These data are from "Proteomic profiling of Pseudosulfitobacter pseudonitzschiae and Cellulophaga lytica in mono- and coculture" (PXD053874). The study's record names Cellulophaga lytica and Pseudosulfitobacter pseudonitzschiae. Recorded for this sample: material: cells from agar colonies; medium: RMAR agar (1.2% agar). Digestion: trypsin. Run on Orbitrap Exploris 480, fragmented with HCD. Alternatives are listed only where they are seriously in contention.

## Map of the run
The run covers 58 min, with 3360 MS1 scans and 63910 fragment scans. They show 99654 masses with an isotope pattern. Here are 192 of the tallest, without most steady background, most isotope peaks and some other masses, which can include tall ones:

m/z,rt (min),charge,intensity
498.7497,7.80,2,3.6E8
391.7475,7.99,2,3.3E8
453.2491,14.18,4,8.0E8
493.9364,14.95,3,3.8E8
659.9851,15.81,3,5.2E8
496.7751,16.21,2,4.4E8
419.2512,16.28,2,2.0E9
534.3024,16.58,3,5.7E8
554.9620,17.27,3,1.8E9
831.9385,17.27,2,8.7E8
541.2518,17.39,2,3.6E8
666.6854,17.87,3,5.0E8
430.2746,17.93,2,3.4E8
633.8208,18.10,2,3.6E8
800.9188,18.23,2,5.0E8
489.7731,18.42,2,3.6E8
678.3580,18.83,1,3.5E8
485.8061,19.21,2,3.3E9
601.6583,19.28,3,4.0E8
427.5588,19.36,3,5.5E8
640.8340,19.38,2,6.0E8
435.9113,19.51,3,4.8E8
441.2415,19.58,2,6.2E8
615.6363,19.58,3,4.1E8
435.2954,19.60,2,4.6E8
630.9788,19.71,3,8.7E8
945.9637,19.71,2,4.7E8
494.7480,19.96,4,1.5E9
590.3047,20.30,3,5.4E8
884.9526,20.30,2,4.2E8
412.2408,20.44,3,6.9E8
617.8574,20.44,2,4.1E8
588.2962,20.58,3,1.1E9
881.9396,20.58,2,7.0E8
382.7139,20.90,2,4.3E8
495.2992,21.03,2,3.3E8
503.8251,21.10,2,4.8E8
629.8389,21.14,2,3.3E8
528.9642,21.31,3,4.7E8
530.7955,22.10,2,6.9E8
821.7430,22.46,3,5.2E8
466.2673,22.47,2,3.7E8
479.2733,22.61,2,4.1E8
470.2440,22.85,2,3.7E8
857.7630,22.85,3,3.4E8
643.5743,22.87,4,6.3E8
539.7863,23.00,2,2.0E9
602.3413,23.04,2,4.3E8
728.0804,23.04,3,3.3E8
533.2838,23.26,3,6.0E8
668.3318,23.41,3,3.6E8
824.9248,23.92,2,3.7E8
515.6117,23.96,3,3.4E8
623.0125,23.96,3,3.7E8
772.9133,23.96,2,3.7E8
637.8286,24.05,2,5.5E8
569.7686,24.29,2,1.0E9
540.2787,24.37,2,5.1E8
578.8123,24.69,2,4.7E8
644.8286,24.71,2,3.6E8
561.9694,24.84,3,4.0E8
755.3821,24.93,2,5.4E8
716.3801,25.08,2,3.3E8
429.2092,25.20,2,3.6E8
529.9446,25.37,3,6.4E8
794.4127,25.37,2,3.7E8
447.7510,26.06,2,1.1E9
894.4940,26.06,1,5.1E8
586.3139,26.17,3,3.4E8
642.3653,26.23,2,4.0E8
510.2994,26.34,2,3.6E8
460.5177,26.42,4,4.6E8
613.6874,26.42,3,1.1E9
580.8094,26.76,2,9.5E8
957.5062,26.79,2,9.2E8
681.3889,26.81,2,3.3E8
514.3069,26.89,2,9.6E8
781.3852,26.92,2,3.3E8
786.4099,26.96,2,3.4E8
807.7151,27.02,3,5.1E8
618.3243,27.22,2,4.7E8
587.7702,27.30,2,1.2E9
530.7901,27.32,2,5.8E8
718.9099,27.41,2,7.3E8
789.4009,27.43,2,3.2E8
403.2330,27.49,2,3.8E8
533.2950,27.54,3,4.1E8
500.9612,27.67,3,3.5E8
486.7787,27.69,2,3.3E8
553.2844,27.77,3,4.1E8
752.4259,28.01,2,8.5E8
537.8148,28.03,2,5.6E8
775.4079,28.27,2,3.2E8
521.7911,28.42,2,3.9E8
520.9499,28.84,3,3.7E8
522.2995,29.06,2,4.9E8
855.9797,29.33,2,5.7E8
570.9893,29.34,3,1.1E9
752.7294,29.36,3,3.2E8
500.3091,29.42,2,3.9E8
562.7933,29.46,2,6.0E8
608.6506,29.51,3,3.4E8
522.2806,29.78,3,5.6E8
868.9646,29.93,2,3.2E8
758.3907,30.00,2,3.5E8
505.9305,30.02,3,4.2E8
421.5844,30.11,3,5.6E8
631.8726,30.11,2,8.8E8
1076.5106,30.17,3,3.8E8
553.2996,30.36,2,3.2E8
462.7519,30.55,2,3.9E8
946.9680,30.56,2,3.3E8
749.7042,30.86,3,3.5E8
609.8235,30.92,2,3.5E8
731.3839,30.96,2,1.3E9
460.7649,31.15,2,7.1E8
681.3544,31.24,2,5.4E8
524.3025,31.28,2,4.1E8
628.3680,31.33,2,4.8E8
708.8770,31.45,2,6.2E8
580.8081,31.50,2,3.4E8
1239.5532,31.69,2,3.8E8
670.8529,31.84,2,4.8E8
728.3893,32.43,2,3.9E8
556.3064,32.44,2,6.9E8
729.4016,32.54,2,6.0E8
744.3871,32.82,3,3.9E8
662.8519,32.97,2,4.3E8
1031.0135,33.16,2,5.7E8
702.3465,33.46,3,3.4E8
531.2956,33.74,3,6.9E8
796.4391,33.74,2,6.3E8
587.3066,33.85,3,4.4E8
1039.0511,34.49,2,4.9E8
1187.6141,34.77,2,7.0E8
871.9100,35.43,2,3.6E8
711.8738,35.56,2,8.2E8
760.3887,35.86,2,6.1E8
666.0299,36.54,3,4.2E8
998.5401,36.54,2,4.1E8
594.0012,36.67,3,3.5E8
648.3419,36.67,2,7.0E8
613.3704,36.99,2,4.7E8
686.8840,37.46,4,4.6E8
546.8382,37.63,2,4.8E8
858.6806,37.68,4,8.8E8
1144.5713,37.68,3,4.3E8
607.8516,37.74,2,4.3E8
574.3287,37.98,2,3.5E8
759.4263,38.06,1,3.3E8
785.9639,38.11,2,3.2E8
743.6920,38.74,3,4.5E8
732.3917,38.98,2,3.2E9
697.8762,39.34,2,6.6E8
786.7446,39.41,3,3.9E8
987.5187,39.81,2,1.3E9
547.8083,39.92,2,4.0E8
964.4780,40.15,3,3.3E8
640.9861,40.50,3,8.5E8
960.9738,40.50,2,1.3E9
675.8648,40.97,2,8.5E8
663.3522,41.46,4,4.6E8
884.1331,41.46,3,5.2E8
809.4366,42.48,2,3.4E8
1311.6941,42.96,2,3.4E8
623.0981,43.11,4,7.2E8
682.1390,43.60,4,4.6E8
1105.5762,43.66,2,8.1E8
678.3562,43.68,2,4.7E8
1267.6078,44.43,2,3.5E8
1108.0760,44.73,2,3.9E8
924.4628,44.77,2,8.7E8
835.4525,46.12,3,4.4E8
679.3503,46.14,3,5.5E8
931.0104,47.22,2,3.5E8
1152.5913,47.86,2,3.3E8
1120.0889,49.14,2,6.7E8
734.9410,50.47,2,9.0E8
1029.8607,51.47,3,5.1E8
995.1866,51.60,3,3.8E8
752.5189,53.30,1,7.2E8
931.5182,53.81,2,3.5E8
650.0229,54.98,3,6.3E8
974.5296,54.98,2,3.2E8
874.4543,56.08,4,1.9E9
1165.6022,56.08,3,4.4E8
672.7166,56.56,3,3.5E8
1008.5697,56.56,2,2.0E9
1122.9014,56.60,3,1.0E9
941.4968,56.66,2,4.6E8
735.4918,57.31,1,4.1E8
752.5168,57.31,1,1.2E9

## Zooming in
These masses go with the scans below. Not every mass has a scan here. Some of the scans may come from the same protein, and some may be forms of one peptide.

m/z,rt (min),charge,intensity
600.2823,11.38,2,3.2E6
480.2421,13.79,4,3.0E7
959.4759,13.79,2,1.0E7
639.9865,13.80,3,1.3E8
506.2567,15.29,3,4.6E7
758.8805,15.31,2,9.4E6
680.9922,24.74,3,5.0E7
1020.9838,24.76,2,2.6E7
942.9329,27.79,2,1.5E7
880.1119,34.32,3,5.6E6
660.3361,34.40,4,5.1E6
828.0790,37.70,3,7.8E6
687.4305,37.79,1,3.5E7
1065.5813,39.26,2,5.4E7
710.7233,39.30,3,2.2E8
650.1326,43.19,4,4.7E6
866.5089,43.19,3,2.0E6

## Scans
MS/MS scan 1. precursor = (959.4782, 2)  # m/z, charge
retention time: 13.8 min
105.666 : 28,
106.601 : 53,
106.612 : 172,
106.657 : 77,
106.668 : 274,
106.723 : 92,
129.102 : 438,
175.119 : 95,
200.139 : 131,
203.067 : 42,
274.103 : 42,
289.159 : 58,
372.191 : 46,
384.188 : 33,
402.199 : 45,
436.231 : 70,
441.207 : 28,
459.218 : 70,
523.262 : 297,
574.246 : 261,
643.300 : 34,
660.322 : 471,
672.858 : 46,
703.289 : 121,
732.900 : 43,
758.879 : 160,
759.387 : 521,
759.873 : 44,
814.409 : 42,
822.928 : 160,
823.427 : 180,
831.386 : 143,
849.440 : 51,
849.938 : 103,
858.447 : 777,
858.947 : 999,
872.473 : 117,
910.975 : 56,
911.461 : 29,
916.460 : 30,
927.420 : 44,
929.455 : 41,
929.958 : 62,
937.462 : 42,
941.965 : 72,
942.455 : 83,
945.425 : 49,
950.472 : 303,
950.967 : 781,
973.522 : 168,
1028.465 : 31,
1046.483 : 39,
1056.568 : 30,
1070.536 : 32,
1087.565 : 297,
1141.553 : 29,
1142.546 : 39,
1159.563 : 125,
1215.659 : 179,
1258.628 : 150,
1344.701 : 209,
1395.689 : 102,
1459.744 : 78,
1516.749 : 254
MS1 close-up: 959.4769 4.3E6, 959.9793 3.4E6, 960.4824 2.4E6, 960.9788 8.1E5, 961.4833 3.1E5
Identified fragments:
| m/z | ion |
|---|---|
| 175.119 | y1 +R |
| 289.159 | y2 +N |
| 436.231 | y3 +F |
| 523.262 | y4 +S |
| 660.322 | y5 +H |
| 759.387 | y6 +V |
| 872.473 | y7 +I |
| 973.522 | y8 +T |
| 1087.565 | y9 +N |
| 1215.659 | y10 +K |
| 1344.701 | y11 +E |
| 672.858 | y11^2 |
| 1459.744 | y12 +D |
| 1516.749 | y13 +G |
| 758.879 | y13^2 |
| 822.928 | y14^2 +K |
| 858.447 | y15^2 +A |
| 203.067 | b2 +SD |
| 274.103 | b3 +A |
| 402.199 | b4 +K |
| 459.218 | b5 +G |
| 574.246 | b6 +D |
| 703.289 | b7 +E |
| 831.386 | b8 +K |
| 945.425 | b9 +N |
| 1046.483 | b10 +T |
| 1159.563 | b11 +I |
| 1258.628 | b12 +V |
| 1395.689 | b13 +H |
| 643.300 | y5-NH3 |
| 1070.536 | y9-NH3 |
| 814.409 | y14-NH3^2 |
| 849.440 | y15-H2O^2 |
| 849.938 | y15-NH3^2 |
| 384.188 | b4-H2O |
| 441.207 | b5-H2O |
| 927.420 | b9-H2O |
| 1028.465 | b10-H2O |
| 1141.553 | b11-H2O |
| 1142.546 | b11-NH3 |
| 950.472 | precursor-H2O^2 |
| 950.967 | precursor-NH3^2 |
| 200.139 | int(AK) |
| 372.191 | int(EKN) |
| 823.427 | y14^2 iso1 |
| 858.947 | y15^2 iso1 |
Matches: {"SDAKGDEKNTIVHSFNR": "near certain"}
Source protein: Aconitate hydratase A (Celly_0466, F0R9H9)

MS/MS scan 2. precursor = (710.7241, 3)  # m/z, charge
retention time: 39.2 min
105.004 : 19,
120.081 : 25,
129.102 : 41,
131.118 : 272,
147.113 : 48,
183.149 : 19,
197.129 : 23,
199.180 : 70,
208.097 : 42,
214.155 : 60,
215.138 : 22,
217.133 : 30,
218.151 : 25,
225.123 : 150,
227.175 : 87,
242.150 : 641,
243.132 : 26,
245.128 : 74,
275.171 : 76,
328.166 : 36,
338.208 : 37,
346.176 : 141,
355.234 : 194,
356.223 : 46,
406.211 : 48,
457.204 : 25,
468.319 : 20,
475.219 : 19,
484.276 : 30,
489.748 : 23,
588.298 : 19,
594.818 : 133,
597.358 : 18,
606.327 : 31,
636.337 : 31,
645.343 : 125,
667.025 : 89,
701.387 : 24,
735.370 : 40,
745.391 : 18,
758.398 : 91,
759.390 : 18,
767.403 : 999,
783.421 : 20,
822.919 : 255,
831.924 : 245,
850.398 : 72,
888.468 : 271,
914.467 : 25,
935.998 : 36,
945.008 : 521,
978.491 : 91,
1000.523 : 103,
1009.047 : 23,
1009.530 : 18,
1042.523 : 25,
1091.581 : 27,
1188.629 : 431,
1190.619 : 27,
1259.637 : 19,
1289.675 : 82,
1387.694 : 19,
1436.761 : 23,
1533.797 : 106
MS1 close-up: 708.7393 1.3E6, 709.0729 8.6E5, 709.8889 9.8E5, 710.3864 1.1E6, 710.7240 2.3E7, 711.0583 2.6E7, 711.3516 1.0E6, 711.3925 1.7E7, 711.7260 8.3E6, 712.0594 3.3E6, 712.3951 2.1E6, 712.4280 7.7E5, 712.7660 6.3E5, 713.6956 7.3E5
Identified fragments:
| m/z | ion |
|---|---|
| 147.113 | y1 +K |
| 218.151 | y2 +A |
| 275.171 | y3 +G |
| 406.211 | y4 +M |
| 606.327 | y6 +SL |
| 735.370 | y7 +E |
| 850.398 | y8 +D |
| 978.491 | y9 +K |
| 489.748 | y9^2 |
| 1091.581 | y10 +I |
| 1188.629 | y11 +P |
| 594.818 | y11^2 |
| 1289.675 | y12 +T |
| 645.343 | y12^2 |
| 1533.797 | y14 +PF |
| 767.403 | y14^2 |
| 831.924 | y15^2 +E |
| 888.468 | y16^2 +L |
| 945.008 | y17^2 +L |
| 242.150 | b2 +LQ |
| 355.234 | b3 +L |
| 468.319 | b4 +L |
| 597.358 | b5 +E |
| 129.102 | y1-H2O |
| 636.337 | y12-H2O^2 |
| 758.398 | y14-H2O^2 |
| 822.919 | y15-H2O^2 |
| 935.998 | y17-H2O^2 |
| 1000.523 | y18-NH3^2 |
| 225.123 | b2-NH3 |
| 338.208 | b3-NH3 |
| 214.155 | a2 |
| 199.180 | int(LL-CO) |
| 215.138 | int(LE-CO) |
| 217.133 | int(PF-CO) |
| 227.175 | int(LL) |
| 243.132 | int(LE) |
| 245.128 | int(PF) |
| 328.166 | int(PFT-H2O) |
| 346.176 | int(PFT) |
| 475.219 | int(EPFT) |
| 484.276 | int(QLLE) |
| 120.081 | Imm-F |
Matches: {"LQLLEPFTPIKDESLMGAK": "near certain"}
Source protein: Aconitate hydratase A (Celly_0466, F0R9H9)

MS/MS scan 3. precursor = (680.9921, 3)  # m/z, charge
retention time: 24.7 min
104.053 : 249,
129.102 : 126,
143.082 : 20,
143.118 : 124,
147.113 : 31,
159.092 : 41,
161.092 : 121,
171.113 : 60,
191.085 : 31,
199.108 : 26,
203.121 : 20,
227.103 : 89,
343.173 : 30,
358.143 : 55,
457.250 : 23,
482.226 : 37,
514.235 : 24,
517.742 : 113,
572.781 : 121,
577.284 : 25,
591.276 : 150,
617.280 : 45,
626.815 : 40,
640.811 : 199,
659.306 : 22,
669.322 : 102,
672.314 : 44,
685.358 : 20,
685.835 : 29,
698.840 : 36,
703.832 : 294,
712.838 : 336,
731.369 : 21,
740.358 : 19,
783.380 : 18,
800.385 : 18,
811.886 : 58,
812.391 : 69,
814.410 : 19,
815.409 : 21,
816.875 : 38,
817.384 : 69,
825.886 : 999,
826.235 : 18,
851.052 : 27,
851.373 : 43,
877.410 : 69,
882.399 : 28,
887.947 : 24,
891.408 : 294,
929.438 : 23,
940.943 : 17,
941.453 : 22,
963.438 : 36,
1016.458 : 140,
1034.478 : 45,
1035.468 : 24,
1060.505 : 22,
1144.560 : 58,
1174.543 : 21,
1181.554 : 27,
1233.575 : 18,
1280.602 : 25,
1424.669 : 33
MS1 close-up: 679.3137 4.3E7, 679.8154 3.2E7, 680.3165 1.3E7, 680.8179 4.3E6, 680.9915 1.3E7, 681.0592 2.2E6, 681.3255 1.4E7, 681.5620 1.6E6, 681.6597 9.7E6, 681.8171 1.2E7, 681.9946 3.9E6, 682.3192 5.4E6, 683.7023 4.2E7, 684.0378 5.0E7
Identified fragments:
| m/z | ion |
|---|---|
| 161.092 | y2 +AA |
| 343.173 | b3 +RAD |
| 514.235 | b5 +GN |
| 963.438 | b9 |
| 482.226 | b9^2 |
| 1034.478 | b10 +A |
| 517.742 | b10^2 |
| 1181.554 | b11 +F |
| 591.276 | b11^2 |
| 640.811 | b12^2 +V |
| 669.322 | b13^2 +G |
| 1424.669 | b14 +S |
| 712.838 | b14^2 |
| 825.886 | b16^2 +PE |
| 891.408 | b17^2 +M |
| 940.943 | b18^2 +V |
| 143.082 | y2-H2O |
| 1060.505 | y11-H2O |
| 812.391 | y16-H2O^2 |
| 1016.458 | b10-H2O |
| 703.832 | b14-H2O^2 |
| 816.875 | b16-H2O^2 |
| 882.399 | b17-H2O^2 |
| 143.118 | int(VA-CO) |
| 171.113 | int(VA) |
| 199.108 | int(PE-CO) |
| 227.103 | int(PE) |
| 358.143 | int(PEM) |
| 104.053 | Imm-M |
| 817.384 | b16-H2O^2 iso1 |
| 941.453 | b18^2 iso1 |
Matches: {"RADGNPNTHAFVGSPEMVAA": "near certain"}
Source protein: Aconitate hydratase A (Celly_0466, F0R9H9)

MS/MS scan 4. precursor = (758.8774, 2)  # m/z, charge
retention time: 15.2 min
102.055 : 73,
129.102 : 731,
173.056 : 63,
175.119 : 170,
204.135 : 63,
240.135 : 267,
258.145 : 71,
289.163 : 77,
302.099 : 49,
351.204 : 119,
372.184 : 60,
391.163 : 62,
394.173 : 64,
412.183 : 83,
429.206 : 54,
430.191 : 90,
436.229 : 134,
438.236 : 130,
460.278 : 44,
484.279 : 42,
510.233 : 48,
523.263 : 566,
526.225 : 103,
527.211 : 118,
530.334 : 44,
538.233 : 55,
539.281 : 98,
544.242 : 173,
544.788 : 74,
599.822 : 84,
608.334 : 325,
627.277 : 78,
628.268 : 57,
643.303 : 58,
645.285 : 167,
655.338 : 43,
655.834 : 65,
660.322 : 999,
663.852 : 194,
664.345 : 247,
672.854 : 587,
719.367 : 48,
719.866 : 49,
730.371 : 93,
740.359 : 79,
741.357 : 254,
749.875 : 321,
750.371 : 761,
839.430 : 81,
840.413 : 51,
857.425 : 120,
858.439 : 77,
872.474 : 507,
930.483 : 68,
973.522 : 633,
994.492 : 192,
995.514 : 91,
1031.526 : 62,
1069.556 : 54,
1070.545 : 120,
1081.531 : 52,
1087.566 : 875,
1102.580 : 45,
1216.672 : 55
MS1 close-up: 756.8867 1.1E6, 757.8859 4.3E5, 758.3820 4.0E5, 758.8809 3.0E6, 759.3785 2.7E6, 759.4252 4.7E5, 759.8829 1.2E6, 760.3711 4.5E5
Against scan 1, the neutral mass is about 401.20 Da lighter. Shared peaks include scan 1's y2, y3, y4, y5, y7, y8, y9 and y11^2. Shifted by that mass: that scan's b8 to 430.191 (b4 here), b10 to 645.285 (b6 here), b13 to 994.492 (b9 here).
Identified fragments:
| m/z | ion |
|---|---|
| 175.119 | y1 +R |
| 289.163 | y2 +N |
| 436.229 | y3 +F |
| 523.263 | y4 +S |
| 660.322 | y5 +H |
| 872.474 | y7 +IV |
| 973.522 | y8 +T |
| 1087.566 | y9 +N |
| 608.334 | y10^2 +K |
| 672.854 | y11^2 +E |
| 730.371 | y12^2 +D |
| 173.056 | b2 +GD |
| 302.099 | b3 +E |
| 430.191 | b4 +K |
| 544.242 | b5 +N |
| 645.285 | b6 +T |
| 994.492 | b9 +IVH |
| 1081.531 | b10 +S |
| 1069.556 | y9-H2O |
| 1070.545 | y9-NH3 |
| 599.822 | y10-NH3^2 |
| 663.852 | y11-H2O^2 |
| 664.345 | y11-NH3^2 |
| 412.183 | b4-H2O |
| 526.225 | b5-H2O |
| 527.211 | b5-NH3 |
| 627.277 | b6-H2O |
| 740.359 | b7-H2O |
| 839.430 | b8-H2O |
| 840.413 | b8-NH3 |
| 749.875 | precursor-H2O^2 |
| 750.371 | precursor-NH3^2 |
| 240.135 | int(EK-H2O) |
| 258.145 | int(EK) |
| 102.055 | Imm-E |
Matches: {"GDEKNTIVHSFNR": "near certain"}
Source protein: Aconitate hydratase A (Celly_0466, F0R9H9)

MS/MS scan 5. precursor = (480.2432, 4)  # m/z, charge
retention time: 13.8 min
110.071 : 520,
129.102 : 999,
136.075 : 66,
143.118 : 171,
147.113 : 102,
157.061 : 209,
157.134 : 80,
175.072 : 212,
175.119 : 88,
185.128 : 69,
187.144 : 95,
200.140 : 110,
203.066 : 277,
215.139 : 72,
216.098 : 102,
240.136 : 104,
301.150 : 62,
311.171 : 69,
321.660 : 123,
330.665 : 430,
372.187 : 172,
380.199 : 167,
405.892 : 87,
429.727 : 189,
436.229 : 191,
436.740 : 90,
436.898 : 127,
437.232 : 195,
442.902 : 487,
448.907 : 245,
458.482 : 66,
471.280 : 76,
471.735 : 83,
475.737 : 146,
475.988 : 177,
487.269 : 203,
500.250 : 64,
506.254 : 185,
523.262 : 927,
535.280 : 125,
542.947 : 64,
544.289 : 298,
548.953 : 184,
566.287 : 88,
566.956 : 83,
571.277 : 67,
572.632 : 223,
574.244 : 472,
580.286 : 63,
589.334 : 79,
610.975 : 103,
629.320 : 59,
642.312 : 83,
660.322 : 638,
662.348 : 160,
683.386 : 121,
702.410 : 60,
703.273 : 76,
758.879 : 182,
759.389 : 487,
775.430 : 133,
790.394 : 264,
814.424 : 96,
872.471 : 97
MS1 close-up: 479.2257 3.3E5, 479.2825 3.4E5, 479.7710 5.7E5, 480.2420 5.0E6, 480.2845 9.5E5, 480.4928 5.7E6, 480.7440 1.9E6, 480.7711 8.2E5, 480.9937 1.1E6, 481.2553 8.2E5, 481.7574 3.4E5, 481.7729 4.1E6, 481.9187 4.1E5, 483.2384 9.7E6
Same neutral mass as scan 1, at another charge and at about the same time. The peaks in common include that scan's b6, y1, y3, y4, y5, y6, y7 and y13^2.
Identified fragments:
| m/z | ion |
|---|---|
| 175.119 | y1 +R |
| 436.229 | y3 +FN |
| 523.262 | y4 +S |
| 660.322 | y5 +H |
| 330.665 | y5^2 |
| 759.389 | y6 +V |
| 380.199 | y6^2 |
| 872.471 | y7 +I |
| 436.740 | y7^2 |
| 487.269 | y8^2 +T |
| 544.289 | y9^2 +N |
| 405.892 | y10^3 +K |
| 448.907 | y11^3 +E |
| 758.879 | y13^2 +GD |
| 506.254 | y13^3 |
| 548.953 | y14^3 +K |
| 572.632 | y15^3 +A |
| 429.727 | y15^4 |
| 610.975 | y16^3 +D |
| 458.482 | y16^4 |
| 203.066 | b2 +SD |
| 574.244 | b6 |
| 580.286 | b11^2 |
| 642.312 | y5-H2O |
| 321.660 | y5-H2O^2 |
| 535.280 | y9-H2O^2 |
| 571.277 | b11-H2O^2 |
| 175.072 | a2 |
| 475.737 | precursor-H2O^4 |
| 475.988 | precursor-NH3^4 |
| 187.144 | int(TI-CO) |
| 200.140 | int(AK) |
| 215.139 | int(TI) |
| 216.098 | int(NT) |
| 301.150 | int(KGD) |
| 372.187 | int(EKN) |
| 110.071 | Imm-H |
Matches: {"SDAKGDEKNTIVHSFNR": "near certain"}
Source protein: Aconitate hydratase A (Celly_0466, F0R9H9)

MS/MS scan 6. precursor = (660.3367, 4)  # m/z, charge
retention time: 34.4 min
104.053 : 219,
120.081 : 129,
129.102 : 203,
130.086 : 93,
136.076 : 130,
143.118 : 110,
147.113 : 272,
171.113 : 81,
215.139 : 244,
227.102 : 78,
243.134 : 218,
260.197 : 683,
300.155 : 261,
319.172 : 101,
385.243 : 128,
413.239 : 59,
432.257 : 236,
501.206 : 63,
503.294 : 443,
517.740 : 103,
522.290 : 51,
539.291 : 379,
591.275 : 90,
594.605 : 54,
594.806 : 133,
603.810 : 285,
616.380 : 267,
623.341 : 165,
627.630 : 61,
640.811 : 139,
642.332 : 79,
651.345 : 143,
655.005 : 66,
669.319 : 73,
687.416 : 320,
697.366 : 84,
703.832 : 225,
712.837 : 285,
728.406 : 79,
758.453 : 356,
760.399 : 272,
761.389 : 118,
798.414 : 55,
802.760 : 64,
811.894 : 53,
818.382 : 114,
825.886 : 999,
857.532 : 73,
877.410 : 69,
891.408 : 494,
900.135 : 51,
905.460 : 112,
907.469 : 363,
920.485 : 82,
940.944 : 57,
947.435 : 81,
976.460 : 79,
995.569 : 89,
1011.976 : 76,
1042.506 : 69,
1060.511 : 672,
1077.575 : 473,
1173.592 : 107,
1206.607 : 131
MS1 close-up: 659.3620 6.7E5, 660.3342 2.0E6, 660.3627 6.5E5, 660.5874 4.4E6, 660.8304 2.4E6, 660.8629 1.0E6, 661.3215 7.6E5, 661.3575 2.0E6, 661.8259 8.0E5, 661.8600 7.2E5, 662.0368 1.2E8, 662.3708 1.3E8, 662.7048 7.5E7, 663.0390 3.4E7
Compared with scan 3, this peptide measures about 597.36 Da heavier. Shared peaks include that scan's b10^2, b11^2, b12^2, b13^2, b14^2, b16^2, b17^2 and b18^2. Moved by the same mass: that scan's y2 to 758.453 (y8 here).
Identified fragments:
| m/z | ion |
|---|---|
| 319.172 | y3 +SGR |
| 432.257 | y4 +I |
| 503.294 | y5 +A |
| 616.380 | y6 +I |
| 687.416 | y7 +A |
| 758.453 | y8 +A |
| 651.345 | y13^2 |
| 517.740 | b10^2 |
| 591.275 | b11^2 +F |
| 640.811 | b12^2 +V |
| 669.319 | b13^2 +G |
| 712.837 | b14^2 +S |
| 825.886 | b16^2 +PE |
| 891.408 | b17^2 +M |
| 594.605 | b17^3 |
| 940.944 | b18^2 +V |
| 627.630 | b18^3 |
| 976.460 | b19^2 +A |
| 1011.976 | b20^2 +A |
| 703.832 | b14-H2O^2 |
| 143.118 | int(VA-CO) |
| 171.113 | int(VA) |
| 227.102 | int(PE) |
| 385.243 | int(IAIS) |
| 104.053 | Imm-M |
| 120.081 | Imm-F |
Matches: {"RADGNPNTHAFVGSPEMVAAIAISGR": "near certain"}
Source protein: Aconitate hydratase A (Celly_0466, F0R9H9)

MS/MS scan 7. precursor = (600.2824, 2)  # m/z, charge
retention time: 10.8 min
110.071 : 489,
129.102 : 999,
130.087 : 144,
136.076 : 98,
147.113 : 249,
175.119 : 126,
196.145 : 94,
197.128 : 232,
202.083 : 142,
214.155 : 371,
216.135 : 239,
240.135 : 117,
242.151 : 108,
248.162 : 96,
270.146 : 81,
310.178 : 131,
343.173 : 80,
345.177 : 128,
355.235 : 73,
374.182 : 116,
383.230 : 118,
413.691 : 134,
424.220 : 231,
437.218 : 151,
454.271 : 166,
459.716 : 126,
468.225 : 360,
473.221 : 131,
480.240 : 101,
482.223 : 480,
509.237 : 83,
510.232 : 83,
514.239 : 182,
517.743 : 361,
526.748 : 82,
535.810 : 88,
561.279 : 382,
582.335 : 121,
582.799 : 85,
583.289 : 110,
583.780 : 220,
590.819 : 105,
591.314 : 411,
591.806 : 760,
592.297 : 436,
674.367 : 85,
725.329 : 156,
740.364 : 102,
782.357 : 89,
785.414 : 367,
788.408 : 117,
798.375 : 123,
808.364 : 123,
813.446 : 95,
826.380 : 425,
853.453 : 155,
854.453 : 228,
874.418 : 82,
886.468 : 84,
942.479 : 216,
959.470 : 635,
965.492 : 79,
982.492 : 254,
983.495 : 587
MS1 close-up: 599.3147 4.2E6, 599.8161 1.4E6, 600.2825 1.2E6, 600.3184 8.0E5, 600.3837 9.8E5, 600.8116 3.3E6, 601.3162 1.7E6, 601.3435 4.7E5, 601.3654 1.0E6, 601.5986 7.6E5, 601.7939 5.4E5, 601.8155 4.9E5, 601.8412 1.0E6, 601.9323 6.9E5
Compared with scan 3, this peptide measures about 841.40 Da lighter. The peaks in common include that scan's b3, b5, b9^2 and b10^2.
Identified fragments:
| m/z | ion |
|---|---|
| 374.182 | y3 +HAF |
| 343.173 | b3 +RAD |
| 514.239 | b5 +GN |
| 725.329 | b7 +PN |
| 826.380 | b8 +T |
| 413.691 | b8^2 |
| 482.223 | b9^2 +H |
| 517.743 | b10^2 +A |
| 782.357 | y7-H2O |
| 808.364 | b8-H2O |
| 473.221 | b9-H2O^2 |
| 509.237 | b10-NH3^2 |
| 110.071 | Imm-H |
Matches: {"RADGNPNTHAF": "near certain"}
Source protein: Aconitate hydratase A (Celly_0466, F0R9H9)

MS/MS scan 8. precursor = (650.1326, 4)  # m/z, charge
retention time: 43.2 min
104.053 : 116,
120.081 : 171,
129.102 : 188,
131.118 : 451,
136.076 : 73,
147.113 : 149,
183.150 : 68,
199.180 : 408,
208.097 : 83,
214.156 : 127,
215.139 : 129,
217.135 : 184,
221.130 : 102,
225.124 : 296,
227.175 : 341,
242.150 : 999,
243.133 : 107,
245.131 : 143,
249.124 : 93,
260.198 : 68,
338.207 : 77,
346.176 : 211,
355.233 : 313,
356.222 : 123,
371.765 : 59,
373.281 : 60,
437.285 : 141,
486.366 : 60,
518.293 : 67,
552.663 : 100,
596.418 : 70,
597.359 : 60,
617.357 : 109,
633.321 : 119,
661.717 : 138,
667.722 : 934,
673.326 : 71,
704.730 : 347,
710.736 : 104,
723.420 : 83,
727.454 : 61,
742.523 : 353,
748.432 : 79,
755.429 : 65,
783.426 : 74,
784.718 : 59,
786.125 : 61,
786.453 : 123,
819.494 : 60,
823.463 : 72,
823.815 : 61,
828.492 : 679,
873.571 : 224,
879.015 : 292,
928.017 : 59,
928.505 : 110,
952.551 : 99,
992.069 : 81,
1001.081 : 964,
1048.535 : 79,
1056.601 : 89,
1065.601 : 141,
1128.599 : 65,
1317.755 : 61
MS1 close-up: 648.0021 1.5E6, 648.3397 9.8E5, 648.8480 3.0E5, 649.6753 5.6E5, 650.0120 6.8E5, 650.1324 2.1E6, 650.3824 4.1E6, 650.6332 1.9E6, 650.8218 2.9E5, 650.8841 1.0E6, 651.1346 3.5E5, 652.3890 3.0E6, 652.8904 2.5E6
Against scan 2, the neutral mass is about 467.35 Da heavier. The peaks in common include scan 2's b2, b3, b5 and y1. Shifted by that mass, divided by the ion's charge: that scan's y3 to 742.523 (y7 here), y4 to 873.571 (y8 here), y8 to 1317.755 (y12 here), y9^2 to 723.420 (y13^2 here), y11^2 to 828.492 (y15^2 here).
Identified fragments:
| m/z | ion |
|---|---|
| 147.113 | y1 +K |
| 260.198 | y2 +I |
| 373.281 | y3 +L |
| 486.366 | y4 +L |
| 742.523 | y7 +GAK |
| 371.765 | y7^2 |
| 873.571 | y8 +M |
| 437.285 | y8^2 |
| 1317.755 | y12 |
| 723.420 | y13^2 +K |
| 828.492 | y15^2 +PI |
| 552.663 | y15^3 |
| 879.015 | y16^2 +T |
| 952.551 | y17^2 +F |
| 1001.081 | y18^2 +P |
| 667.722 | y18^3 |
| 1065.601 | y19^2 +E |
| 710.736 | y19^3 |
| 748.432 | y20^3 +L |
| 786.125 | y21^3 +L |
| 242.150 | b2 +LQ |
| 355.233 | b3 +L |
| 597.359 | b5 +LE |
| 928.505 | b16^2 |
| 704.730 | b19^3 +GAK |
| 129.102 | y1-H2O |
| 819.494 | y15-H2O^2 |
| 992.069 | y18-H2O^2 |
| 1056.601 | y19-H2O^2 |
| 225.124 | b2-NH3 |
| 338.207 | b3-NH3 |
| 823.463 | b7-H2O |
| 214.156 | a2 |
| 199.180 | int(LL-CO) |
| 215.139 | int(LE-CO) |
| 217.135 | int(PF-CO) |
| 221.130 | int(FT-CO) |
| 227.175 | int(LL) |
| 243.133 | int(LE) |
| 245.131 | int(PF) |
| 249.124 | int(FT) |
| 346.176 | int(PFT) |
| 356.222 | int(LLE) |
| 104.053 | Imm-M |
| 120.081 | Imm-F |
| 786.453 | y21^3 iso1 |
Matches: {"LQLLEPFTPIKDESLMGAKLLIK": "near certain"}
Source protein: Aconitate hydratase A (Celly_0466, F0R9H9)

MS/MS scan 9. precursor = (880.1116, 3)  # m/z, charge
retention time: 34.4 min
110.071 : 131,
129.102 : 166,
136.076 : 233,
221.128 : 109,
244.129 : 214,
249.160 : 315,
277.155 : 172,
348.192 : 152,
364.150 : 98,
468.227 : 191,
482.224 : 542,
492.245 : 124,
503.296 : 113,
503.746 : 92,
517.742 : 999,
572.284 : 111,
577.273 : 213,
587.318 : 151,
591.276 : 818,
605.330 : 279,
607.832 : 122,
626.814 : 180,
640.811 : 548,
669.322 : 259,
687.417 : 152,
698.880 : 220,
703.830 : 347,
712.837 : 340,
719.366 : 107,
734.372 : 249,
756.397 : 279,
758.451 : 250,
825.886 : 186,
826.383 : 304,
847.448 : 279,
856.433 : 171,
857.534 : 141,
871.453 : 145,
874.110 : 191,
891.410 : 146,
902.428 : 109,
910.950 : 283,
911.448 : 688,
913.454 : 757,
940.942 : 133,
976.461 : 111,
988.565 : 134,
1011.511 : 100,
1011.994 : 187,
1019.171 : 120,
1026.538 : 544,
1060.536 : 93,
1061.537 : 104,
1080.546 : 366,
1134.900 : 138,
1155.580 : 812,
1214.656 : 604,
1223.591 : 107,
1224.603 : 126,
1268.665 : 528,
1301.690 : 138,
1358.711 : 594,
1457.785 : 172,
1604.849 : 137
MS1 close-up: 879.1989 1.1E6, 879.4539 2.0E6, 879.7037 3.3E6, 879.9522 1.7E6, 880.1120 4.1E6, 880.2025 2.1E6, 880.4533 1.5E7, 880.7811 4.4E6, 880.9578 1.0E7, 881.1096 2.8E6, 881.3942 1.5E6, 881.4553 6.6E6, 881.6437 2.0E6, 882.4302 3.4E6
Same neutral mass as scan 6, in a different charge state and at about the same time. Shared peaks include scan 6's b14^2, b16^2, b17^2, b18^2, b19^2, y5, y7 and y8.
Identified fragments:
| m/z | ion |
|---|---|
| 503.296 | y5 |
| 687.417 | y7 +AI |
| 758.451 | y8 +A |
| 988.565 | y10 +MV |
| 1214.656 | y12 +PE |
| 607.832 | y12^2 |
| 1301.690 | y13 +S |
| 1358.711 | y14 +G |
| 1457.785 | y15 +V |
| 1604.849 | y16 +F |
| 826.383 | b8 |
| 482.224 | b9^2 +H |
| 517.742 | b10^2 +A |
| 591.276 | b11^2 +F |
| 640.811 | b12^2 +V |
| 669.322 | b13^2 +G |
| 712.837 | b14^2 +S |
| 825.886 | b16^2 +PE |
| 891.410 | b17^2 +M |
| 940.942 | b18^2 +V |
| 976.461 | b19^2 +A |
| 703.830 | b14-H2O^2 |
| 1223.591 | b25-H2O^2 |
| 874.110 | precursor-H2O^3 |
| 244.129 | int(VGS) |
| 110.071 | Imm-H |
Matches: {"RADGNPNTHAFVGSPEMVAAIAISGR": "near certain"}
Source protein: Aconitate hydratase A (Celly_0466, F0R9H9)

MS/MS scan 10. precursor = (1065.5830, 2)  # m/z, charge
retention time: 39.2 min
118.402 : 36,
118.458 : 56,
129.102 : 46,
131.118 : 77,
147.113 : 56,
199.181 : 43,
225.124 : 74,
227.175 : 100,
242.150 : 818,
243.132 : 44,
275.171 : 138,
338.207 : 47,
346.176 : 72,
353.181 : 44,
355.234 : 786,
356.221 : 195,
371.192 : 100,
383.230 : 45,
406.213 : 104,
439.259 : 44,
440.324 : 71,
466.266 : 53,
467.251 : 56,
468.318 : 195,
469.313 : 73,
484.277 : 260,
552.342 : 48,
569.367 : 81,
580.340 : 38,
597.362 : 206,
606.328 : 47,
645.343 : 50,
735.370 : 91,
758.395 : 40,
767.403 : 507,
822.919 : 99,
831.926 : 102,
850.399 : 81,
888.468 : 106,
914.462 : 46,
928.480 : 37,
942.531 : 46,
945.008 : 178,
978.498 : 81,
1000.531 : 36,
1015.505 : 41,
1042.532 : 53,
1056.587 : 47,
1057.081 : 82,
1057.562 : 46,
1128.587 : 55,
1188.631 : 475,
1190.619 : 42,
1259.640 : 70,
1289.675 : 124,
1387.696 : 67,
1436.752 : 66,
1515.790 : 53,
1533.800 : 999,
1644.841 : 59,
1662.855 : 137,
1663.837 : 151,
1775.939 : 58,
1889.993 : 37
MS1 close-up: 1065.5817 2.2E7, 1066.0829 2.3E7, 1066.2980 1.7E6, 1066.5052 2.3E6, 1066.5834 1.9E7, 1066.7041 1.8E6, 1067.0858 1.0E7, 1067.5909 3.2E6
Same neutral mass as scan 2, in a different charge state and at about the same time. Shared peaks include scan 2's y11, y12, y12^2, y14, y14^2, y15^2, y16^2 and y17^2.
Identified fragments:
| m/z | ion |
|---|---|
| 147.113 | y1 +K |
| 275.171 | y3 +GA |
| 406.213 | y4 +M |
| 606.328 | y6 +SL |
| 735.370 | y7 +E |
| 850.399 | y8 +D |
| 978.498 | y9 +K |
| 1188.631 | y11 +PI |
| 1289.675 | y12 +T |
| 645.343 | y12^2 |
| 1436.752 | y13 +F |
| 1533.800 | y14 +P |
| 767.403 | y14^2 |
| 1662.855 | y15 +E |
| 831.926 | y15^2 |
| 1775.939 | y16 +L |
| 888.468 | y16^2 |
| 945.008 | y17^2 +L |
| 242.150 | b2 +LQ |
| 355.234 | b3 +L |
| 468.318 | b4 +L |
| 597.362 | b5 +E |
| 942.531 | b8 +PFT |
| 129.102 | y1-H2O |
| 1515.790 | y14-H2O |
| 758.395 | y14-H2O^2 |
| 1644.841 | y15-H2O |
| 822.919 | y15-H2O^2 |
| 1000.531 | y18-NH3^2 |
| 225.124 | b2-NH3 |
| 338.207 | b3-NH3 |
| 580.340 | b5-NH3 |
| 440.324 | a4 |
| 569.367 | a5 |
| 199.181 | int(LL-CO) |
| 227.175 | int(LL) |
| 243.132 | int(LE) |
| 346.176 | int(PFT) |
| 356.221 | int(LLE) |
| 484.277 | int(QLLE) |
Matches: {"LQLLEPFTPIKDESLMGAK": "near certain"}
Source protein: Aconitate hydratase A (Celly_0466, F0R9H9)

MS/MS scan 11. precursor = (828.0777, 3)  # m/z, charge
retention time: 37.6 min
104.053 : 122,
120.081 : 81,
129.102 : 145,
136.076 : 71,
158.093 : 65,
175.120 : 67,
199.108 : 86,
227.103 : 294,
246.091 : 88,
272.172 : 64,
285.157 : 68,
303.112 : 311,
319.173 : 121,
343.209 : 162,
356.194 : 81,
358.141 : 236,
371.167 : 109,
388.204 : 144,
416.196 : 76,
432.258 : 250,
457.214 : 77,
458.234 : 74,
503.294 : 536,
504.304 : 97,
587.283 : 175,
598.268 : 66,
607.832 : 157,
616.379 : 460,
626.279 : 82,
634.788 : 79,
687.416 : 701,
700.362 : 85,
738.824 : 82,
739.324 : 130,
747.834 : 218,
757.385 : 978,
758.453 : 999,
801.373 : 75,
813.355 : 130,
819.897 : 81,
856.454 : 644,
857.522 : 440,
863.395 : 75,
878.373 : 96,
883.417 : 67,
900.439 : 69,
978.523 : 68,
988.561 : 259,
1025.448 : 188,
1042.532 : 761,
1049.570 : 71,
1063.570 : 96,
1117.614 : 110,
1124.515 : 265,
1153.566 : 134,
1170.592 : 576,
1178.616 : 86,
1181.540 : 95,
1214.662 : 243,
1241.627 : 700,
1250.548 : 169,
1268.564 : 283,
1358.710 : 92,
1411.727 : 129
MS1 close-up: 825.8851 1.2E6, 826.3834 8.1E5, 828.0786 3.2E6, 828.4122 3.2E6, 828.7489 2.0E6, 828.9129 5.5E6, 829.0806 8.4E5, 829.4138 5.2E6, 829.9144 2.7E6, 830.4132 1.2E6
Compared with scan 9, the neutral mass is about 156.10 Da lighter. Recurring here: that scan's y5, y7, y8, y10, y12, y12^2 and y14. Moved by the same mass, divided by the ion's charge: scan 9's b14^2 to 634.788 (b13^2 here), b16^2 to 747.834 (b15^2 here), b17^2 to 813.355 (b16^2 here).
Identified fragments:
| m/z | ion |
|---|---|
| 175.120 | y1 +R |
| 319.173 | y3 +SG |
| 432.258 | y4 +I |
| 503.294 | y5 +A |
| 616.379 | y6 +I |
| 687.416 | y7 +A |
| 758.453 | y8 +A |
| 857.522 | y9 +V |
| 988.561 | y10 +M |
| 1117.614 | y11 +E |
| 1214.662 | y12 +P |
| 607.832 | y12^2 |
| 1358.710 | y14 +GS |
| 878.373 | b9 |
| 1025.448 | b10 +F |
| 1124.515 | b11 +V |
| 1181.540 | b12 +G |
| 1268.564 | b13 +S |
| 634.788 | b13^2 |
| 747.834 | b15^2 +PE |
| 813.355 | b16^2 +M |
| 158.093 | y1-NH3 |
| 1250.548 | b13-H2O |
| 626.279 | b13-NH3^2 |
| 738.824 | b15-H2O^2 |
| 739.324 | b15-NH3^2 |
| 199.108 | int(PE-CO) |
| 227.103 | int(PE) |
| 358.141 | int(PEM) |
| 457.214 | int(PEMV) |
| 104.053 | Imm-M |
| 120.081 | Imm-F |
Matches: {"ADGNPNTHAFVGSPEMVAAIAISGR": "near certain"}
Source protein: Aconitate hydratase A (Celly_0466, F0R9H9)
Further peaks fit a co-eluting peptide: MNGLAQWVGIEDAPR/2 at m/z 828.91, with b2 246.091, y2 272.172, b3 303.112, y3 343.209, b4 416.196, y4 458.234, y5 587.283, y6 700.362, y7 757.385, b7 801.373, y8 856.454, b8 900.439, y9 1042.532, y10 1170.592, y11 1241.627, y13 1411.727

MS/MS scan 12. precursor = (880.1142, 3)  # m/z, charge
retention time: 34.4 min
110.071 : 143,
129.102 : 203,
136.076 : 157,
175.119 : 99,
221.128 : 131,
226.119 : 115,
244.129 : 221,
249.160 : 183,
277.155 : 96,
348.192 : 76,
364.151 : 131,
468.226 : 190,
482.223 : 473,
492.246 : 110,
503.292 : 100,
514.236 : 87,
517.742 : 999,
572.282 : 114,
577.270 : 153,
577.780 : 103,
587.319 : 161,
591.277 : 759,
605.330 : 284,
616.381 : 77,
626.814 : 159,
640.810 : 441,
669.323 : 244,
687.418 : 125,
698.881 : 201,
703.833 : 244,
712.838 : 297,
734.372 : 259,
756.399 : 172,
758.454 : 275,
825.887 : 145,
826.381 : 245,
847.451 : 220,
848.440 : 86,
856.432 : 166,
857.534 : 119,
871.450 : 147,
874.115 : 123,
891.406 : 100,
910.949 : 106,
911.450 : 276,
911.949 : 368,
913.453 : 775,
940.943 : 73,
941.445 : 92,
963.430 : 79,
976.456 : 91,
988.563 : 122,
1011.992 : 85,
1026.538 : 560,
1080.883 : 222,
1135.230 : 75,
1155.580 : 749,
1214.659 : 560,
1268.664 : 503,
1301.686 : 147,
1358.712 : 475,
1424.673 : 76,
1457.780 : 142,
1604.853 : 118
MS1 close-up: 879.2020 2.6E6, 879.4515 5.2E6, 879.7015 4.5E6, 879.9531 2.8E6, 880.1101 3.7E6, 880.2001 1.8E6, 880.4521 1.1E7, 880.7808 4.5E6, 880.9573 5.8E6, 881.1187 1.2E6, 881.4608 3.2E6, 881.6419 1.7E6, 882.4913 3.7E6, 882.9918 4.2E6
Same neutral mass as scan 6, at another charge and at about the same time. Shared peaks include that scan's b16^2, b17^2, b18^2, b19^2, y5, y6, y7 and y8.
Identified fragments:
| m/z | ion |
|---|---|
| 175.119 | y1 +R |
| 503.292 | y5 |
| 616.381 | y6 +I |
| 687.418 | y7 +A |
| 758.454 | y8 +A |
| 988.563 | y10 +MV |
| 1214.659 | y12 +PE |
| 1301.686 | y13 +S |
| 1358.712 | y14 +G |
| 1457.780 | y15 +V |
| 1604.853 | y16 +F |
| 514.236 | b5 |
| 826.381 | b8 +PNT |
| 963.430 | b9 +H |
| 482.223 | b9^2 |
| 517.742 | b10^2 +A |
| 591.277 | b11^2 +F |
| 640.810 | b12^2 +V |
| 669.323 | b13^2 +G |
| 1424.673 | b14 +S |
| 712.838 | b14^2 |
| 825.887 | b16^2 +PE |
| 891.406 | b17^2 +M |
| 940.943 | b18^2 +V |
| 976.456 | b19^2 +A |
| 703.833 | b14-H2O^2 |
| 874.115 | precursor-H2O^3 |
| 226.119 | int(VGS-H2O) |
| 244.129 | int(VGS) |
| 110.071 | Imm-H |
| 941.445 | b18^2 iso1 |
Matches: {"RADGNPNTHAFVGSPEMVAAIAISGR": "near certain"}
Source protein: Aconitate hydratase A (Celly_0466, F0R9H9)

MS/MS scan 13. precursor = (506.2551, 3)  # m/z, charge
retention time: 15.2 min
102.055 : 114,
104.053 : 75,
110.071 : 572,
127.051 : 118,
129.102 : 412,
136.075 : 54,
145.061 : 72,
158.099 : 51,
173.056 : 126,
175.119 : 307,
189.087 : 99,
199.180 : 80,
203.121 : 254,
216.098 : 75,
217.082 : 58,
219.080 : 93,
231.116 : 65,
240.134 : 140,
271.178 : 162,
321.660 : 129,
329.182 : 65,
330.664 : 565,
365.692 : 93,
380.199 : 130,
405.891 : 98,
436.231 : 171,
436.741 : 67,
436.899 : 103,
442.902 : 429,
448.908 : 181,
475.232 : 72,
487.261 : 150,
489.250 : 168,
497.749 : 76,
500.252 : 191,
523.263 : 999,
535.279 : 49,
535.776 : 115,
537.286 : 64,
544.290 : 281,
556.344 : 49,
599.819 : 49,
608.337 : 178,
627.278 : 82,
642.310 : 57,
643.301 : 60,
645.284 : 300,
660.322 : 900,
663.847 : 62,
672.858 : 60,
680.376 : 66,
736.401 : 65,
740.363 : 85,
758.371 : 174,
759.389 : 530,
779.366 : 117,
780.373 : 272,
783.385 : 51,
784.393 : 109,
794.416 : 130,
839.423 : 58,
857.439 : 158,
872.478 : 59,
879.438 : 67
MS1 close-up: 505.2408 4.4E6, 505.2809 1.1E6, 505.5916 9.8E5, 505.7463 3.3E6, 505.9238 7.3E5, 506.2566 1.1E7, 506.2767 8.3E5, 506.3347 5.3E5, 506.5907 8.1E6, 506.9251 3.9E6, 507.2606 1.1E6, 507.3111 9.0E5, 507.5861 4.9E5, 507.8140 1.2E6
Same neutral mass as scan 4, in a different charge state and at about the same time. The peaks in common include scan 4's b6, y1, y3, y4, y5, y7, y10^2 and y11^2.
Identified fragments:
| m/z | ion |
|---|---|
| 175.119 | y1 +R |
| 436.231 | y3 +FN |
| 523.263 | y4 +S |
| 660.322 | y5 +H |
| 330.664 | y5^2 |
| 759.389 | y6 +V |
| 380.199 | y6^2 |
| 872.478 | y7 +I |
| 436.741 | y7^2 |
| 487.261 | y8^2 +T |
| 544.290 | y9^2 +N |
| 608.337 | y10^2 +K |
| 405.891 | y10^3 |
| 672.858 | y11^2 +E |
| 448.908 | y11^3 |
| 173.056 | b2 +GD |
| 645.284 | b6 |
| 758.371 | b7 +I |
| 857.439 | b8 +V |
| 497.749 | b9^2 +H |
| 642.310 | y5-H2O |
| 643.301 | y5-NH3 |
| 321.660 | y5-H2O^2 |
| 535.279 | y9-H2O^2 |
| 535.776 | y9-NH3^2 |
| 599.819 | y10-NH3^2 |
| 663.847 | y11-H2O^2 |
| 627.278 | b6-H2O |
| 740.363 | b7-H2O |
| 839.423 | b8-H2O |
| 145.061 | a2 |
| 500.252 | precursor-H2O^3 |
| 216.098 | int(NT) |
| 329.182 | int(NTI) |
| 102.055 | Imm-E |
| 110.071 | Imm-H |
Matches: {"GDEKNTIVHSFNR": "near certain"}
Source protein: Aconitate hydratase A (Celly_0466, F0R9H9)

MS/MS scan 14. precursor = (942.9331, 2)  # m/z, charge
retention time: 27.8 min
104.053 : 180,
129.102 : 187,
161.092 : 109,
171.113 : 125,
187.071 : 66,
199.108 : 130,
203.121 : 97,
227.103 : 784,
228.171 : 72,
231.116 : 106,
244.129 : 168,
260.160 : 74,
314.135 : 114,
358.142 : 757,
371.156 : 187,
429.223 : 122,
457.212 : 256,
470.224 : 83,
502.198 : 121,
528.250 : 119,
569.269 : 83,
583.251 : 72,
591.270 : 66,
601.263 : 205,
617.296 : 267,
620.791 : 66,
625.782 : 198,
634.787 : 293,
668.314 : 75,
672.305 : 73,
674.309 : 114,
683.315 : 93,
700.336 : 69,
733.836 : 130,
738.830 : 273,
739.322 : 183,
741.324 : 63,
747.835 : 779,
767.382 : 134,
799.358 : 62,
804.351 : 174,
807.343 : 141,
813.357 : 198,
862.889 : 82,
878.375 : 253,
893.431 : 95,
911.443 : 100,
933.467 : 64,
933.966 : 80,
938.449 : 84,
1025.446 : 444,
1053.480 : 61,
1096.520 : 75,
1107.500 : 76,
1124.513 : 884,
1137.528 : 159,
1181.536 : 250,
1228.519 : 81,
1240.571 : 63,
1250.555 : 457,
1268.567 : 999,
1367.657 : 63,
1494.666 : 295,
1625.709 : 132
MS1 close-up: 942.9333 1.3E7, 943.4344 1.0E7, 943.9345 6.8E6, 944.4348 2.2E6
Relative to scan 3, this peptide measures about 156.10 Da lighter. Shared peaks include that scan's y2. Shifted by that mass, divided by the ion's charge: that scan's b3 to 187.071 (b2 here), b9 to 807.343 (b8 here), b10 to 878.375 (b9 here), b11 to 1025.446 (b10 here), b13^2 to 591.270 (b12^2 here).
Identified fragments:
| m/z | ion |
|---|---|
| 161.092 | y2 +AA |
| 260.160 | y3 +V |
| 617.296 | y6 +PEM |
| 187.071 | b2 +AD |
| 807.343 | b8 |
| 878.375 | b9 +A |
| 1025.446 | b10 +F |
| 1124.513 | b11 +V |
| 1181.536 | b12 +G |
| 591.270 | b12^2 |
| 1268.567 | b13 +S |
| 634.787 | b13^2 |
| 683.315 | b14^2 +P |
| 1494.666 | b15 +E |
| 747.835 | b15^2 |
| 1625.709 | b16 +M |
| 813.357 | b16^2 |
| 862.889 | b17^2 +V |
| 1250.555 | b13-H2O |
| 625.782 | b13-H2O^2 |
| 674.309 | b14-H2O^2 |
| 738.830 | b15-H2O^2 |
| 739.322 | b15-NH3^2 |
| 804.351 | b16-H2O^2 |
| 1096.520 | a11 |
| 1240.571 | a13 |
| 171.113 | int(VA) |
| 199.108 | int(PE-CO) |
| 203.121 | int(MV-CO) |
| 227.103 | int(PE) |
| 231.116 | int(MV) |
| 244.129 | int(VGS) |
| 314.135 | int(SPE) |
| 358.142 | int(PEM) |
| 371.156 | int(GSPE) |
| 457.212 | int(PEMV) |
| 528.250 | int(PEMVA) |
| 668.314 | int(PNTHAF) |
| 104.053 | Imm-M |
Matches: {"ADGNPNTHAFVGSPEMVAA": "near certain"}
Source protein: Aconitate hydratase A (Celly_0466, F0R9H9)

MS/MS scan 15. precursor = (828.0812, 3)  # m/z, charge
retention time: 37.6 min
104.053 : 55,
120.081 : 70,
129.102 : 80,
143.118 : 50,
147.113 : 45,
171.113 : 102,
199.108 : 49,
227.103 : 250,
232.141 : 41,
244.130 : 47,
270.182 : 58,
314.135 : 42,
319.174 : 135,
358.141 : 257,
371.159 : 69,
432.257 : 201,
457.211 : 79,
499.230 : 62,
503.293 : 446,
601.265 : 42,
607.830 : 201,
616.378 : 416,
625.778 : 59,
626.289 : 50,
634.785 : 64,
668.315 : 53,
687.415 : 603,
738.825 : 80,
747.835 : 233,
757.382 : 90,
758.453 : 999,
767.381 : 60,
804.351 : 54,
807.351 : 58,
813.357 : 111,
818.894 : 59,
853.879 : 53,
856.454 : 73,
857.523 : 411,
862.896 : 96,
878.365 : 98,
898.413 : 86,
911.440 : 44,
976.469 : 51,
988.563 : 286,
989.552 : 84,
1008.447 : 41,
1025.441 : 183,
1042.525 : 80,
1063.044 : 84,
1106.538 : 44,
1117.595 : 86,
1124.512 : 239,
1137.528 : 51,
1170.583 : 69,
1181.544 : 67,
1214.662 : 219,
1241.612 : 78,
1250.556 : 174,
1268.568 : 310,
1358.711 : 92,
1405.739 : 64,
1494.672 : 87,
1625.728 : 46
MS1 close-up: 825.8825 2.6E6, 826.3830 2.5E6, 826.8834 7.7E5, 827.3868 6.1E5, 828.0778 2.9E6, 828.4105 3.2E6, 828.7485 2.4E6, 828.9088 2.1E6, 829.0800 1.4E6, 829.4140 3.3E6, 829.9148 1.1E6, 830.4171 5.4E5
The same precursor as scan 11 and at about the same time. The peaks in common include that scan's y7, y8, y9, y10, y11, y12, y12^2 and y14.
Identified fragments:
| m/z | ion |
|---|---|
| 232.141 | y2 +GR |
| 319.174 | y3 +S |
| 432.257 | y4 +I |
| 503.293 | y5 +A |
| 616.378 | y6 +I |
| 687.415 | y7 +A |
| 758.453 | y8 +A |
| 857.523 | y9 +V |
| 988.563 | y10 +M |
| 1117.595 | y11 +E |
| 1214.662 | y12 +P |
| 607.830 | y12^2 |
| 1358.711 | y14 +GS |
| 1063.044 | y21^2 |
| 358.141 | b4 |
| 807.351 | b8 |
| 878.365 | b9 +A |
| 1025.441 | b10 +F |
| 1124.512 | b11 +V |
| 1181.544 | b12 +G |
| 1268.568 | b13 +S |
| 634.785 | b13^2 |
| 1494.672 | b15 +PE |
| 747.835 | b15^2 |
| 1625.728 | b16 +M |
| 813.357 | b16^2 |
| 862.896 | b17^2 +V |
| 898.413 | b18^2 +A |
| 1250.556 | b13-H2O |
| 625.778 | b13-H2O^2 |
| 738.825 | b15-H2O^2 |
| 804.351 | b16-H2O^2 |
| 853.879 | b17-H2O^2 |
| 1241.612 | precursor^2 |
| 143.118 | int(VA-CO) |
| 171.113 | int(VA) |
| 199.108 | int(PE-CO) |
| 227.103 | int(PE) |
| 244.130 | int(VGS) |
| 314.135 | int(SPE) |
| 371.159 | int(GSPE) |
| 457.211 | int(PEMV) |
| 668.315 | int(PNTHAF) |
| 104.053 | Imm-M |
| 120.081 | Imm-F |
Matches: {"ADGNPNTHAFVGSPEMVAAIAISGR": "near certain"}
Source protein: Aconitate hydratase A (Celly_0466, F0R9H9)

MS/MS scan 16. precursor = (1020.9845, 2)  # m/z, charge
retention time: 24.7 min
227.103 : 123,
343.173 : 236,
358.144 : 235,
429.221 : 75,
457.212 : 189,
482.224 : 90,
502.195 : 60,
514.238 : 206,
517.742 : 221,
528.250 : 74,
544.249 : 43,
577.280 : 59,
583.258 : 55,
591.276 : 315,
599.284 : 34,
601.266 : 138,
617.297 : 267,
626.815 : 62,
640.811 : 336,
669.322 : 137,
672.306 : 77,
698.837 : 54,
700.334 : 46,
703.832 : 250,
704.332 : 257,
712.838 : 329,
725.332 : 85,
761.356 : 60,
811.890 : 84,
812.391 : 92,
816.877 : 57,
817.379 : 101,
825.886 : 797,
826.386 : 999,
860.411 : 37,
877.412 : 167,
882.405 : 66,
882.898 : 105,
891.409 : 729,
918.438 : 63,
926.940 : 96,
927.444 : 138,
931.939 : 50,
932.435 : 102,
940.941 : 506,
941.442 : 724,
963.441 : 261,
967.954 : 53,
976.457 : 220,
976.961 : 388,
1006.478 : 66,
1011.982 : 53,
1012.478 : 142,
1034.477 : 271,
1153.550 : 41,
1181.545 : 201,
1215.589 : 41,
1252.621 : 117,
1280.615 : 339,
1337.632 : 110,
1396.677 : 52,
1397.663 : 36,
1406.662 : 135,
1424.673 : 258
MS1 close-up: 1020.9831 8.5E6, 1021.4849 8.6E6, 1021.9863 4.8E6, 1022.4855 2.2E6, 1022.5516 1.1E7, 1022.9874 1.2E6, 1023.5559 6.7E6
Same neutral mass as scan 3, at another charge and at about the same time. The peaks in common include scan 3's b11^2, b12^2, b13^2, b14, b14^2, b16^2, b17^2 and b18^2.
Identified fragments:
| m/z | ion |
|---|---|
| 617.297 | y6 |
| 704.332 | y7 +S |
| 761.356 | y8 +G |
| 860.411 | y9 +V |
| 1215.589 | y12 +HAF |
| 343.173 | b3 +RAD |
| 514.238 | b5 +GN |
| 725.332 | b7 +PN |
| 826.386 | b8 +T |
| 963.441 | b9 +H |
| 1034.477 | b10 +A |
| 517.742 | b10^2 |
| 1181.545 | b11 +F |
| 591.276 | b11^2 |
| 1280.615 | b12 +V |
| 640.811 | b12^2 |
| 1337.632 | b13 +G |
| 669.322 | b13^2 |
| 1424.673 | b14 +S |
| 712.838 | b14^2 |
| 825.886 | b16^2 +PE |
| 891.409 | b17^2 +M |
| 940.941 | b18^2 +V |
| 976.457 | b19^2 +A |
| 599.284 | y6-H2O |
| 812.391 | y16-H2O^2 |
| 1406.662 | b14-H2O |
| 703.832 | b14-H2O^2 |
| 816.877 | b16-H2O^2 |
| 817.379 | b16-NH3^2 |
| 882.405 | b17-H2O^2 |
| 882.898 | b17-NH3^2 |
| 931.939 | b18-H2O^2 |
| 932.435 | b18-NH3^2 |
| 967.954 | b19-NH3^2 |
| 1006.478 | a10 |
| 1153.550 | a11 |
| 1252.621 | a12 |
| 1396.677 | a14 |
| 1011.982 | precursor-H2O^2 |
| 1012.478 | precursor-NH3^2 |
| 227.103 | int(PE) |
| 358.144 | int(PEM) |
| 457.212 | int(PEMV) |
| 528.250 | int(PEMVA) |
| 941.442 | b18^2 iso1 |
| 976.961 | b19^2 iso1 |
Matches: {"RADGNPNTHAFVGSPEMVAA": "near certain"}
Source protein: Aconitate hydratase A (Celly_0466, F0R9H9)

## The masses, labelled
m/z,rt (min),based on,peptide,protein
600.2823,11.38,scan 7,RADGNPNTHAF,Aconitate hydratase A (F0R9H9)
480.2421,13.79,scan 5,SDAKGDEKNTIVHSFNR,Aconitate hydratase A (F0R9H9)
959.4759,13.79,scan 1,SDAKGDEKNTIVHSFNR,Aconitate hydratase A (F0R9H9)
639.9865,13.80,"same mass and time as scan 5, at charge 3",SDAKGDEKNTIVHSFNR,Aconitate hydratase A (F0R9H9)
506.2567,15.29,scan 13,GDEKNTIVHSFNR,Aconitate hydratase A (F0R9H9)
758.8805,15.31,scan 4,GDEKNTIVHSFNR,Aconitate hydratase A (F0R9H9)
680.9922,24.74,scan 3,RADGNPNTHAFVGSPEMVAA,Aconitate hydratase A (F0R9H9)
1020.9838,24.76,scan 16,RADGNPNTHAFVGSPEMVAA,Aconitate hydratase A (F0R9H9)
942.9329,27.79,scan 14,ADGNPNTHAFVGSPEMVAA,Aconitate hydratase A (F0R9H9)
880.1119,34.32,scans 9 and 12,RADGNPNTHAFVGSPEMVAAIAISGR,Aconitate hydratase A (F0R9H9)
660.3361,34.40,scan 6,RADGNPNTHAFVGSPEMVAAIAISGR,Aconitate hydratase A (F0R9H9)
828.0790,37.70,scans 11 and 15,ADGNPNTHAFVGSPEMVAAIAISGR,Aconitate hydratase A (F0R9H9)
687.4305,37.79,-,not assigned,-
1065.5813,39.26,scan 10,LQLLEPFTPIKDESLMGAK,Aconitate hydratase A (F0R9H9)
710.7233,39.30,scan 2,LQLLEPFTPIKDESLMGAK,Aconitate hydratase A (F0R9H9)
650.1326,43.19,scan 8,LQLLEPFTPIKDESLMGAKLLIK,Aconitate hydratase A (F0R9H9)
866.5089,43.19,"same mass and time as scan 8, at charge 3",LQLLEPFTPIKDESLMGAKLLIK,Aconitate hydratase A (F0R9H9)

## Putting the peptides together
- Scans 1, 2, 3, 4, 5, 6, 7, 8, 9, 10, 11, 12, 13, 14, 15 and 16: 9 peptides of Aconitate hydratase A (Celly_0466, F0R9H9). These scans cover residues 432-448, 453-478 and 539-561 of its 755 residues.